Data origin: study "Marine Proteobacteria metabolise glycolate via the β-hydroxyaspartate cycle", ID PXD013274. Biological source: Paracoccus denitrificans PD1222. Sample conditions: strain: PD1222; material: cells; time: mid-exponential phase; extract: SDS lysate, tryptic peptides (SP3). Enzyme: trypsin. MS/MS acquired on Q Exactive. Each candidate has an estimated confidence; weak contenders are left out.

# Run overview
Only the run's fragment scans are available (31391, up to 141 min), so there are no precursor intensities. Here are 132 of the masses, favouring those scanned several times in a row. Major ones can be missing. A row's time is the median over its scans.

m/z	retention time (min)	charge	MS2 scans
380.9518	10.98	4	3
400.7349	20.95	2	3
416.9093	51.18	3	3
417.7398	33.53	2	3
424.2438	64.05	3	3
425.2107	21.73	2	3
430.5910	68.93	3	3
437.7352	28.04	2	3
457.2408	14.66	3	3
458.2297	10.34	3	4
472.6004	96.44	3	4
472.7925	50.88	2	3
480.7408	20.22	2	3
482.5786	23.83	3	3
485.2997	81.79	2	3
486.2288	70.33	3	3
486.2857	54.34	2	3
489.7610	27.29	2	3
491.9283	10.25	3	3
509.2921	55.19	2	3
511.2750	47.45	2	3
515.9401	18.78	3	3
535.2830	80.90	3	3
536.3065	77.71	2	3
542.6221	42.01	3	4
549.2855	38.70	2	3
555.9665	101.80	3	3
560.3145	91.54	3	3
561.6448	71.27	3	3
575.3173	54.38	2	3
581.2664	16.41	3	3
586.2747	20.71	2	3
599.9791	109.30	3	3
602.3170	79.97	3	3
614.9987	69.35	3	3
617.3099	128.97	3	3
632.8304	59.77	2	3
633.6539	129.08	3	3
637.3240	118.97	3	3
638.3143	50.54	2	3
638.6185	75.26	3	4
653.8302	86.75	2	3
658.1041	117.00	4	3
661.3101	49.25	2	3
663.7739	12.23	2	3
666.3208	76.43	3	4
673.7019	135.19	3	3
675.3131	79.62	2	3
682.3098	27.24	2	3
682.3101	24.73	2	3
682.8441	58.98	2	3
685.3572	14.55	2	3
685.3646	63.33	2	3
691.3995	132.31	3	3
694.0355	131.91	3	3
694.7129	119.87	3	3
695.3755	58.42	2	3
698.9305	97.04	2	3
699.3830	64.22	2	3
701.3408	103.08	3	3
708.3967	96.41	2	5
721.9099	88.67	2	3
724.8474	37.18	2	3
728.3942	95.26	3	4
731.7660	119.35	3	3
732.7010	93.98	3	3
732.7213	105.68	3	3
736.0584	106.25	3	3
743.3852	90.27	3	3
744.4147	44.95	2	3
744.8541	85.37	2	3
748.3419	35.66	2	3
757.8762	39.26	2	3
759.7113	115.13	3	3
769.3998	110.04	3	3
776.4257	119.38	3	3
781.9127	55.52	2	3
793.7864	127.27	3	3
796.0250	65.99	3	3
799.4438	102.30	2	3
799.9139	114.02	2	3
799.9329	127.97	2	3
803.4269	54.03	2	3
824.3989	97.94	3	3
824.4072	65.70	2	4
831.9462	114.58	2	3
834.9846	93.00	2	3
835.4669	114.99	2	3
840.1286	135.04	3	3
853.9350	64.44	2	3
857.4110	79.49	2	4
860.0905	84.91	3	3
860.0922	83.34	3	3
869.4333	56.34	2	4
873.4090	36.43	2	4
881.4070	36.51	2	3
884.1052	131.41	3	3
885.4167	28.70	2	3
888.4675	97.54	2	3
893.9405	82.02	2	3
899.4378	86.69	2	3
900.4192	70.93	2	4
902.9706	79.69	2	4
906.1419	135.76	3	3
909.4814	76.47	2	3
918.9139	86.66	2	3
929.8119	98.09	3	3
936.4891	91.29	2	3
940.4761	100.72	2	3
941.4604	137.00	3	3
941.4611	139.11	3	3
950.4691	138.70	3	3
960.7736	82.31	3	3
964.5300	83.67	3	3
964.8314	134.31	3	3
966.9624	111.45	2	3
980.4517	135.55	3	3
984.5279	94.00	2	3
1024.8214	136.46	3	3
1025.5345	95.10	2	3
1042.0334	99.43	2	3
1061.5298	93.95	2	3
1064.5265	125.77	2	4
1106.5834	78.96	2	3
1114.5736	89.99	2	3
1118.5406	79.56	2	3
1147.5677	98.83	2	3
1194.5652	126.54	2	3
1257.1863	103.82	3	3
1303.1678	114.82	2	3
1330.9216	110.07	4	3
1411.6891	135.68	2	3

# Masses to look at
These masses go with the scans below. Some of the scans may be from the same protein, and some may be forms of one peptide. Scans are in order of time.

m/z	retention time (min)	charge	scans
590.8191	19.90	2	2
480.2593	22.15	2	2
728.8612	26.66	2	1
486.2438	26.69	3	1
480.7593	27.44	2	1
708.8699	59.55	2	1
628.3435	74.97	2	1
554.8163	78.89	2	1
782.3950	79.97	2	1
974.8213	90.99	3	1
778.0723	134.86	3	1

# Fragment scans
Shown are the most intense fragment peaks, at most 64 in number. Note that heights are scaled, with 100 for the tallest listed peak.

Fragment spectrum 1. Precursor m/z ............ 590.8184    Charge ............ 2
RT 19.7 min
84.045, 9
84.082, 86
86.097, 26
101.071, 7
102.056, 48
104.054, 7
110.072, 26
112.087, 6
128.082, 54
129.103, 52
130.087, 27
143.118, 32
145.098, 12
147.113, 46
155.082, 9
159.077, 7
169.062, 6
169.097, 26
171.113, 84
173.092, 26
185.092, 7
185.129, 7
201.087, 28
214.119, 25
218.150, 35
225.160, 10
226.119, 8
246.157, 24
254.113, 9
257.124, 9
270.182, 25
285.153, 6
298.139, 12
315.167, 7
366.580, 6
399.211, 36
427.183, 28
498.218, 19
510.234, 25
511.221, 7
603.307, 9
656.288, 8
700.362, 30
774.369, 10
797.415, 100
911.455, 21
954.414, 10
Interpreted peaks: {"147.113": "y1 +K", "603.307": "y6", "700.362": "y7 +P", "797.415": "y8 +P", "399.211": "y8 2+", "911.455": "y9 +N", "171.113": "b2 +VA", "270.182": "b3 +V", "129.103": "y1-H2O", "130.087": "y1-NH3", "143.118": "a2", "257.124": "int(GQA)", "285.153": "int(AVN)", "84.045": "imm E-H2O", "84.082": "imm K-NH3", "101.071": "imm Q", "102.056": "imm E"}
Assignment: VAVNPPGQAAEK, confident
From: DEAD/DEAH box helicase domain protein (Pden_1743, A1B2U6)

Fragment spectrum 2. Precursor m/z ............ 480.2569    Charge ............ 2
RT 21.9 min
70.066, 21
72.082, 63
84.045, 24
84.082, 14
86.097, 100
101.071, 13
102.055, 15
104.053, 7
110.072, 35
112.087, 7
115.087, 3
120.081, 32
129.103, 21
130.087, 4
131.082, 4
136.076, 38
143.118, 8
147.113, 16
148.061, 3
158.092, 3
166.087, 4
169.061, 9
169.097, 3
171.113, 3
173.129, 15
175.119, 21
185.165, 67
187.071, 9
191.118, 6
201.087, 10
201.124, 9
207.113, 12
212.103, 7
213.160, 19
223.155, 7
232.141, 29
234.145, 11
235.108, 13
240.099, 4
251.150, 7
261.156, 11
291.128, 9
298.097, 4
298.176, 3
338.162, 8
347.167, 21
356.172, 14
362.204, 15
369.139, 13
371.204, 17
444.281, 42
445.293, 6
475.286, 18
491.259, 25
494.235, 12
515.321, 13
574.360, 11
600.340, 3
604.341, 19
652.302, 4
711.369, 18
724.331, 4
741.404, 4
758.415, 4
Interpreted peaks: {"175.119": "y1 +R", "232.141": "y2 +G", "491.259": "y5 +ATS", "604.341": "y6 +I", "741.404": "y7 +H", "371.204": "y7 2+", "356.172": "b3 +AFH", "158.092": "y1-NH3", "338.162": "b3-H2O", "191.118": "a2", "86.097": "imm L/I", "110.072": "imm H", "112.087": "imm R-NH3", "120.081": "imm F"}
Assignment: AFHIATSGR, doubtful; or TARAGRDGR, doubtful

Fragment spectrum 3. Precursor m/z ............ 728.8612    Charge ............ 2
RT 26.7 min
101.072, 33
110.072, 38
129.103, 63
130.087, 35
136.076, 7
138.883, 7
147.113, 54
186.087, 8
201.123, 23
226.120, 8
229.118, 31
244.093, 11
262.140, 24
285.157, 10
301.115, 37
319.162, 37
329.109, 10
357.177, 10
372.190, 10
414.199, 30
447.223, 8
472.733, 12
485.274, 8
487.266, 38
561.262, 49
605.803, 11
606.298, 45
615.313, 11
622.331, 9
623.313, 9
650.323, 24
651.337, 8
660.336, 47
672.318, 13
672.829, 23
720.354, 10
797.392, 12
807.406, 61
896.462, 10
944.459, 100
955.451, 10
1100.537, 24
Interpreted peaks: {"147.113": "y1 +K", "262.140": "y2 +D", "319.162": "y3 +G", "447.223": "y4 +Q", "561.262": "y5 +N", "660.336": "y6 +V", "807.406": "y7 +F", "944.459": "y8 +H", "472.733": "y8 2+", "672.318": "y12 2+", "229.118": "b2 +ID", "357.177": "b3 +Q", "414.199": "b4 +G", "650.323": "b6 +VH", "797.392": "b7 +F", "896.462": "b8 +V", "129.103": "y1-H2O", "130.087": "y1-NH3", "605.803": "y11-H2O 2+", "606.298": "y11-NH3 2+", "201.123": "a2", "622.331": "a6", "720.354": "precursor-NH3 2+", "186.087": "int(QG)", "244.093": "int(DQ)", "285.157": "int(QGV)", "301.115": "int(DQG)", "101.072": "imm Q", "110.072": "imm H"}
Assignment: IDQGVHFVNQGDK, confident
From: DEAD/DEAH box helicase domain protein (Pden_1743, A1B2U6)

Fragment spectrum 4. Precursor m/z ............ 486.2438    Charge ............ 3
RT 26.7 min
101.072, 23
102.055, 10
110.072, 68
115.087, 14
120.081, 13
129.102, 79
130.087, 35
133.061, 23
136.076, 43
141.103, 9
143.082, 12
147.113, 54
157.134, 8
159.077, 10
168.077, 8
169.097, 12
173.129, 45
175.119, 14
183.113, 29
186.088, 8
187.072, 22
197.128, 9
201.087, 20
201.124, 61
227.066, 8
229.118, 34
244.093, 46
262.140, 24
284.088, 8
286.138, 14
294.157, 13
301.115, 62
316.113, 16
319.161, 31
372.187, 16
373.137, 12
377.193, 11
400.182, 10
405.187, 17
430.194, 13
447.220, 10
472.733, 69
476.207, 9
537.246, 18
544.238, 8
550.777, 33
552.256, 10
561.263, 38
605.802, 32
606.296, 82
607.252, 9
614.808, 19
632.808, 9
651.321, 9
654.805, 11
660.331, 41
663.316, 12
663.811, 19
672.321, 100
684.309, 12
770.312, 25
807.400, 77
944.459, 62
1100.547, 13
Same neutral mass as scan 3, in a different charge state and at about the same time. Shared peaks include scan 3's y3, y4, y5, y6, y7, y8, y8 2+ and y12 2+.
Interpreted peaks: {"147.113": "y1 +K", "262.140": "y2 +D", "319.161": "y3 +G", "447.220": "y4 +Q", "561.263": "y5 +N", "660.331": "y6 +V", "807.400": "y7 +F", "944.459": "y8 +H", "472.733": "y8 2+", "1100.547": "y10 +GV", "550.777": "y10 2+", "614.808": "y11 2+ +Q", "672.321": "y12 2+ +D", "229.118": "b2 +ID", "129.102": "y1-H2O", "130.087": "y1-NH3", "430.194": "y4-NH3", "544.238": "y5-NH3", "605.802": "y11-H2O 2+", "606.296": "y11-NH3 2+", "663.316": "y12-H2O 2+", "663.811": "y12-NH3 2+", "201.124": "a2", "186.088": "int(QG)", "244.093": "int(DQ)", "294.157": "int(GVH)", "301.115": "int(DQG)", "400.182": "int(DQGV)", "101.072": "imm Q", "110.072": "imm H", "120.081": "imm F"}
Assignment: IDQGVHFVNQGDK, confident
From: DEAD/DEAH box helicase domain protein (Pden_1743, A1B2U6)

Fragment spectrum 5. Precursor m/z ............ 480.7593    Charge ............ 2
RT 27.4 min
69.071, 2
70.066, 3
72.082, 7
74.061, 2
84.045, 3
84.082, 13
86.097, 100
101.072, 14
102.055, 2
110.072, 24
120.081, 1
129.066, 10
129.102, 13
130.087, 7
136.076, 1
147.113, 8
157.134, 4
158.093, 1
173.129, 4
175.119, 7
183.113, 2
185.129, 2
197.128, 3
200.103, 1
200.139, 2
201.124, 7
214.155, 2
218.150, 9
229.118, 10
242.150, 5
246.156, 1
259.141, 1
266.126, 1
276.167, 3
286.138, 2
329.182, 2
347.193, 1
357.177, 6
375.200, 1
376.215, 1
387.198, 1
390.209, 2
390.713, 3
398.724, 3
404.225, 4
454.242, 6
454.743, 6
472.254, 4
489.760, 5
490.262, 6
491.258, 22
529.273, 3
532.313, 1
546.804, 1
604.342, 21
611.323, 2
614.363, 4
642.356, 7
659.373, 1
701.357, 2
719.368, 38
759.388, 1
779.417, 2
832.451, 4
Interpreted peaks: {"175.119": "y1 +R", "276.167": "y2 +T", "404.225": "y3 +Q", "491.258": "y4 +S", "604.342": "y5 +L", "719.368": "y6 +D", "832.451": "y7 +I", "129.066": "b2 +GA", "242.150": "b3 +I", "357.177": "b4 +D", "158.093": "y1-NH3", "259.141": "y2-NH3", "387.198": "y3-NH3", "701.357": "y6-H2O", "101.072": "a2", "214.155": "a3", "329.182": "a4", "157.134": "int(AI-CO)", "173.129": "int(LS-CO)", "183.113": "int(LS-H2O)", "185.129": "int(AI)", "201.124": "int(LS)", "229.118": "int(ID)", "74.061": "imm T", "84.045": "imm Q-NH3", "86.097": "imm L/I"}
Assignment: GAIDLSQTR, confident
From: DEAD/DEAH box helicase domain protein (Pden_1743, A1B2U6)
Likely interfering peptide: RLSDGLHQAIEAK [z=3] - y1 147.113, y2 218.150, y3 347.193, b4 472.254, b5 529.273, b6 642.356, y6 659.373, b7 779.417

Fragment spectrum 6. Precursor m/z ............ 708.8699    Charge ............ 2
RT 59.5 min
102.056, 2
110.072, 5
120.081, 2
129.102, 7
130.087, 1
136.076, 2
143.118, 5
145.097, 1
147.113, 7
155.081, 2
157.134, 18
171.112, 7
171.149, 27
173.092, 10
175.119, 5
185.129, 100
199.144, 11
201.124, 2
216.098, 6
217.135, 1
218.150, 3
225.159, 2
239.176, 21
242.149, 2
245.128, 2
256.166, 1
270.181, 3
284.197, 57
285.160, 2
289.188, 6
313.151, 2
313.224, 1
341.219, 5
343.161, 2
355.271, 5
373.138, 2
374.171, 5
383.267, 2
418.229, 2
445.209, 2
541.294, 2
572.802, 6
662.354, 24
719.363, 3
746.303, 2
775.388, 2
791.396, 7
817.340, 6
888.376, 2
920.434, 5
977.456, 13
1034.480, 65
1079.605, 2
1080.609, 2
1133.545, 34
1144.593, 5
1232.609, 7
Interpreted peaks: {"147.113": "y1 +K", "218.150": "y2 +A", "289.188": "y3 +A", "418.229": "y4 +E", "662.354": "y6 +PF", "791.396": "y7 +E", "920.434": "y8 +E", "977.456": "y9 +G", "1034.480": "y10 +G", "1133.545": "y11 +V", "1232.609": "y12 +V", "185.129": "b2 +IA", "284.197": "b3 +V", "383.267": "b4 +V", "129.102": "y1-H2O", "130.087": "y1-NH3", "201.124": "y2-NH3", "157.134": "a2", "355.271": "a4", "143.118": "int(AV-CO)", "171.112": "int(AV)", "171.149": "int(VV-CO)", "199.144": "int(VV)", "217.135": "int(PF-CO)", "245.128": "int(PF)", "256.166": "int(VVG)", "270.181": "int(AVV)", "343.161": "int(VGGE)", "373.138": "int(GGEE)", "374.171": "int(EPF)", "445.209": "int(PFEA)", "102.056": "imm E", "120.081": "imm F"}
Assignment: IAVVGGEEPFEAAK, confident
From: DEAD/DEAH box helicase domain protein (Pden_1743, A1B2U6)

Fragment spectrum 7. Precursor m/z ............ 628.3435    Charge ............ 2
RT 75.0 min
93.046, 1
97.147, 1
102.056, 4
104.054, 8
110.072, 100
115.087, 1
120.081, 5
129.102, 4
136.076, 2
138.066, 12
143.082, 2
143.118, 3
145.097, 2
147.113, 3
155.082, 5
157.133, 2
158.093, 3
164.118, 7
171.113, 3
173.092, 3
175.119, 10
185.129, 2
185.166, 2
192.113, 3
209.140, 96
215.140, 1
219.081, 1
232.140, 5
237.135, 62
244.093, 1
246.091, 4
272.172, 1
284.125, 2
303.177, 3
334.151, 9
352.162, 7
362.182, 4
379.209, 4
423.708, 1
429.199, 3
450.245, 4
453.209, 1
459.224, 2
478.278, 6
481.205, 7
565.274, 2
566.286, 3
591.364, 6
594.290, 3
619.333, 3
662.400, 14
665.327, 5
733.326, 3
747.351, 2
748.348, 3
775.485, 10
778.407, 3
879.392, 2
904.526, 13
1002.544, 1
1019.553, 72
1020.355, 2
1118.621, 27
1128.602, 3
Interpreted peaks: {"175.119": "y1 +R", "232.140": "y2 +G", "379.209": "y3 +F", "478.278": "y4 +V", "591.364": "y5 +I", "662.400": "y6 +A", "775.485": "y7 +L", "904.526": "y8 +E", "1019.553": "y9 +D", "1118.621": "y10 +V", "237.135": "b2 +HV", "352.162": "b3 +D", "481.205": "b4 +E", "594.290": "b5 +L", "665.327": "b6 +A", "778.407": "b7 +I", "158.093": "y1-NH3", "362.182": "y3-NH3", "334.151": "b3-H2O", "209.140": "a2", "453.209": "a4", "619.333": "precursor-H2O 2+", "157.133": "int(LA-CO)", "185.129": "int(LA)", "429.199": "int(DELA)", "102.056": "imm E", "110.072": "imm H", "120.081": "imm F"}
Assignment: HVDELAIVFGR, confident
From: DEAD/DEAH box helicase domain protein (Pden_1743, A1B2U6)

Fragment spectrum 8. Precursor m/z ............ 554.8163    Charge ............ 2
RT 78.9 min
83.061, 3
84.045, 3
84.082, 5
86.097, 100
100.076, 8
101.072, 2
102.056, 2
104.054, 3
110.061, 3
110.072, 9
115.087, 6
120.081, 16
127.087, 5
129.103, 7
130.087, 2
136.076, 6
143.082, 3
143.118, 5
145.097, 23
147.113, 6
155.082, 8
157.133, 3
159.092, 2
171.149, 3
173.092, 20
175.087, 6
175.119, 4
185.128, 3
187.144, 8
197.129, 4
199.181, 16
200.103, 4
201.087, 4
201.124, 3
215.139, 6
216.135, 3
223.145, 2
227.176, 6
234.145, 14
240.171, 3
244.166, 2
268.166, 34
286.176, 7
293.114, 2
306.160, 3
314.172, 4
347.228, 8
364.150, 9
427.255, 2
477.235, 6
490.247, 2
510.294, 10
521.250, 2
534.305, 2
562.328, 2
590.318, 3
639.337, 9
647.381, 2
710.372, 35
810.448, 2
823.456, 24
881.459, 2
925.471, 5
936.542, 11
Interpreted peaks: {"147.113": "y1 +K", "234.145": "y2 +S", "347.228": "y3 +L", "510.294": "y4 +Y", "639.337": "y5 +E", "710.372": "y6 +A", "823.456": "y7 +L", "936.542": "y8 +L", "173.092": "b2 +AT", "286.176": "b3 +L", "129.103": "y1-H2O", "130.087": "y1-NH3", "216.135": "y2-H2O", "155.082": "b2-H2O", "268.166": "b3-H2O", "145.097": "a2", "157.133": "int(LA-CO)", "185.128": "int(LA)", "187.144": "int(TL-CO)", "197.129": "int(TL-H2O)", "199.181": "int(LL-CO)", "201.087": "int(AE)", "201.124": "int(LS)", "215.139": "int(TL)", "227.176": "int(LL)", "293.114": "int(EY)", "314.172": "int(LAE)", "364.150": "int(AEY)", "427.255": "int(LLAE)", "477.235": "int(LAEY)", "84.045": "imm E-H2O", "84.082": "imm K-NH3", "86.097": "imm L/I", "102.056": "imm E", "136.076": "imm Y"}
Assignment: ATLLAEYLSK, confident
From: DEAD/DEAH box helicase domain protein (Pden_1743, A1B2U6)

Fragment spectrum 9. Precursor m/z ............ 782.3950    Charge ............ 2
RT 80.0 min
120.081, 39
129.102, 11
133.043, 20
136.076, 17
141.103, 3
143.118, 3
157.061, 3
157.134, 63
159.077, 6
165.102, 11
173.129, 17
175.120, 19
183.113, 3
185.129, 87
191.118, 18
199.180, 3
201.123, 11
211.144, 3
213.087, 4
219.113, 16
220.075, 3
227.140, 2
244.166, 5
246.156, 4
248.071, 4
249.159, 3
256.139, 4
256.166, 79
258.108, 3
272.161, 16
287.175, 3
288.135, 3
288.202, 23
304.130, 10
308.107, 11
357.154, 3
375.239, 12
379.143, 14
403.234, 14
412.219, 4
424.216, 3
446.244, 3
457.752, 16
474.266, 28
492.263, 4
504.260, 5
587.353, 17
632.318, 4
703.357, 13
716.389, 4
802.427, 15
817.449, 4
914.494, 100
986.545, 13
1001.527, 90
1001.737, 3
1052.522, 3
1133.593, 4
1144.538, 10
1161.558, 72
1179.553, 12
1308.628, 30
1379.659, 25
Interpreted peaks: {"175.120": "y1 +R", "288.202": "y2 +L", "474.266": "y4 +GE", "587.353": "y5 +I", "716.389": "y6 +E", "817.449": "y7 +T", "914.494": "y8 +P", "457.752": "y8 2+", "1001.527": "y9 +S", "1161.558": "y10 +C[+57.0215]", "1308.628": "y11 +F", "1379.659": "y12 +A", "185.129": "b2 +AI", "256.166": "b3 +A", "403.234": "b4 +F", "492.263": "y9-H2O 2+", "1144.538": "y10-NH3", "157.134": "a2", "375.239": "a4", "191.118": "int(AF-CO)", "219.113": "int(AF)", "220.075": "int(C[+57.0215]S-CO)", "248.071": "int(C[+57.0215]S)", "308.107": "int(FC[+57.0215])", "379.143": "int(AFC[+57.0215])", "120.081": "imm F", "133.043": "imm C(cam)"}
Assignment: AIAFC[+57.0215]SPTEIGELR, confident
From: DEAD/DEAH box helicase domain protein (Pden_1743, A1B2U6)

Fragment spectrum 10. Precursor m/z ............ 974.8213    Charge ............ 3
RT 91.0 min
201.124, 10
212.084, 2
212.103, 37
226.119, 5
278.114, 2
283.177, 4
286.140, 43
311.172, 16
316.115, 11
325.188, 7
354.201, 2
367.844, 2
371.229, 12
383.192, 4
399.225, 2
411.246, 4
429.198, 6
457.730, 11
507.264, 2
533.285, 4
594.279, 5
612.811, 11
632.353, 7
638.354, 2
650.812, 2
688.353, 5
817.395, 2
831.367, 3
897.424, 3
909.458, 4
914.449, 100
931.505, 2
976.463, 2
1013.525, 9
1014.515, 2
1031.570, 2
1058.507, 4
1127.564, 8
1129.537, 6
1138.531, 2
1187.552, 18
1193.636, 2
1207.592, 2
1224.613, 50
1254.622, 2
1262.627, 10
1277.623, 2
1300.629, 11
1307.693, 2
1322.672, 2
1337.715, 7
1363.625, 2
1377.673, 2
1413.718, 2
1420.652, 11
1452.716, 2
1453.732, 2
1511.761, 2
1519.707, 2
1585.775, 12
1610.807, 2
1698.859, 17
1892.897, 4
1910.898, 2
Interpreted peaks: {"411.246": "y3 +VHR", "688.353": "y5 +NY", "817.395": "y6 +E", "914.449": "y7 +P", "457.730": "y7 2+", "1013.525": "y8 +V", "507.264": "y8 2+", "1127.564": "y9 +N", "1224.613": "y10 +P", "612.811": "y10 2+", "1337.715": "y11 +L", "1452.716": "y12 +D", "1892.897": "y15 +YNY", "1262.627": "y21 2+", "286.140": "b3 +GLD", "399.225": "b4 +I", "931.505": "b9", "1193.636": "b11 +VY", "1307.693": "b12 +N", "1585.775": "b14 +YD", "1698.859": "b15 +L", "897.424": "y7-NH3", "1207.592": "y10-NH3", "1453.732": "b13-NH3", "371.229": "a4", "212.103": "int(PN)", "226.119": "int(PQ)", "278.114": "int(YN)", "311.172": "int(PNV)", "325.188": "int(PQV)", "533.285": "int(PQVAH)", "632.353": "int(PQVAHV)"}
Assignment: GLDIPQVAHVYNYDLPNVPENYVHR, confident
From: DEAD/DEAH box helicase domain protein (Pden_1743, A1B2U6)

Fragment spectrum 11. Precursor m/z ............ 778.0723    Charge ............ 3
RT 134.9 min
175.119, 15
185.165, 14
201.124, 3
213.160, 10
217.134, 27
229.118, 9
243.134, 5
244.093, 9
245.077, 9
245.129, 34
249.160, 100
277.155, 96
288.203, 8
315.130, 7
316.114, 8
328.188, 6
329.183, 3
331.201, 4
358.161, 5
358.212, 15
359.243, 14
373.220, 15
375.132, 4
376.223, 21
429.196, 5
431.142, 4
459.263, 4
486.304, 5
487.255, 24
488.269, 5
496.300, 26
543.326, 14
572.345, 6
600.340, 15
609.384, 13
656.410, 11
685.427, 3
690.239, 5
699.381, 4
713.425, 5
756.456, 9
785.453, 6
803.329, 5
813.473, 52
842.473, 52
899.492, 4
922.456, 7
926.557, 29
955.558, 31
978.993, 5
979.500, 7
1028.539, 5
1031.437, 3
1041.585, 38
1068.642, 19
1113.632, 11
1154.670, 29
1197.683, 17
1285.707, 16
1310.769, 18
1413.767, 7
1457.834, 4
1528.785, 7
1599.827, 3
Interpreted peaks: {"175.119": "y1 +R", "288.203": "y2 +L", "359.243": "y3 +A", "496.300": "y4 +H", "609.384": "y5 +I", "756.456": "y6 +F", "813.473": "y7 +G", "926.557": "y8 +I", "1041.585": "y9 +D", "1154.670": "y10 +L", "1285.707": "y11 +M", "1413.767": "y12 +Q", "1528.785": "y13 +D", "1599.827": "y14 +A", "922.456": "y16 2+ +DE", "978.993": "y17 2+ +L", "1028.539": "y18 2+ +V", "277.155": "b2 +YL", "376.223": "b3 +V", "358.212": "b3-H2O", "249.160": "a2", "185.165": "int(LV-CO)", "201.124": "int(LD-CO)", "213.160": "int(LV)", "229.118": "int(LD)", "244.093": "int(DQ)", "245.077": "int(DE)", "315.130": "int(ADQ)", "316.114": "int(DEA)", "328.188": "int(VLD)", "358.161": "int(LDE)", "375.132": "int(DQM)", "429.196": "int(LDEA)", "431.142": "int(DEAD)", "979.500": "y17 2+ isotope"}
Assignment: YLVLDEADQMLDIGFIHALR, confident
From: DEAD/DEAH box helicase domain protein (Pden_1743, A1B2U6)

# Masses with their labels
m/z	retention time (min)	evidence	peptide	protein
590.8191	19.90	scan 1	VAVNPPGQAAEK	DEAD/DEAH box helicase domain protein (A1B2U6)
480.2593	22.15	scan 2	AFHIATSGR (only a guess)	-
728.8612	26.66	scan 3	IDQGVHFVNQGDK	DEAD/DEAH box helicase domain protein (A1B2U6)
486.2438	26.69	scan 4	IDQGVHFVNQGDK	DEAD/DEAH box helicase domain protein (A1B2U6)
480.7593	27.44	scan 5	GAIDLSQTR	DEAD/DEAH box helicase domain protein (A1B2U6)
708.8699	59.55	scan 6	IAVVGGEEPFEAAK	DEAD/DEAH box helicase domain protein (A1B2U6)
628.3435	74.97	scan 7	HVDELAIVFGR	DEAD/DEAH box helicase domain protein (A1B2U6)
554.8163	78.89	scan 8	ATLLAEYLSK	DEAD/DEAH box helicase domain protein (A1B2U6)
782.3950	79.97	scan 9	AIAFC[+57.0215]SPTEIGELR	DEAD/DEAH box helicase domain protein (A1B2U6)
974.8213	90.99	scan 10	GLDIPQVAHVYNYDLPNVPENYVHR	DEAD/DEAH box helicase domain protein (A1B2U6)
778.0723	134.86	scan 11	YLVLDEADQMLDIGFIHALR	DEAD/DEAH box helicase domain protein (A1B2U6)

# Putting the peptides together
- Scans 1, 3, 4, 5, 6, 7, 8, 9, 10 and 11: 9 peptides of DEAD/DEAH box helicase domain protein (Pden_1743, A1B2U6). These scans cover residues 208-236, 273-318, 373-397, 410-423 and 433-446 of its 479 residues.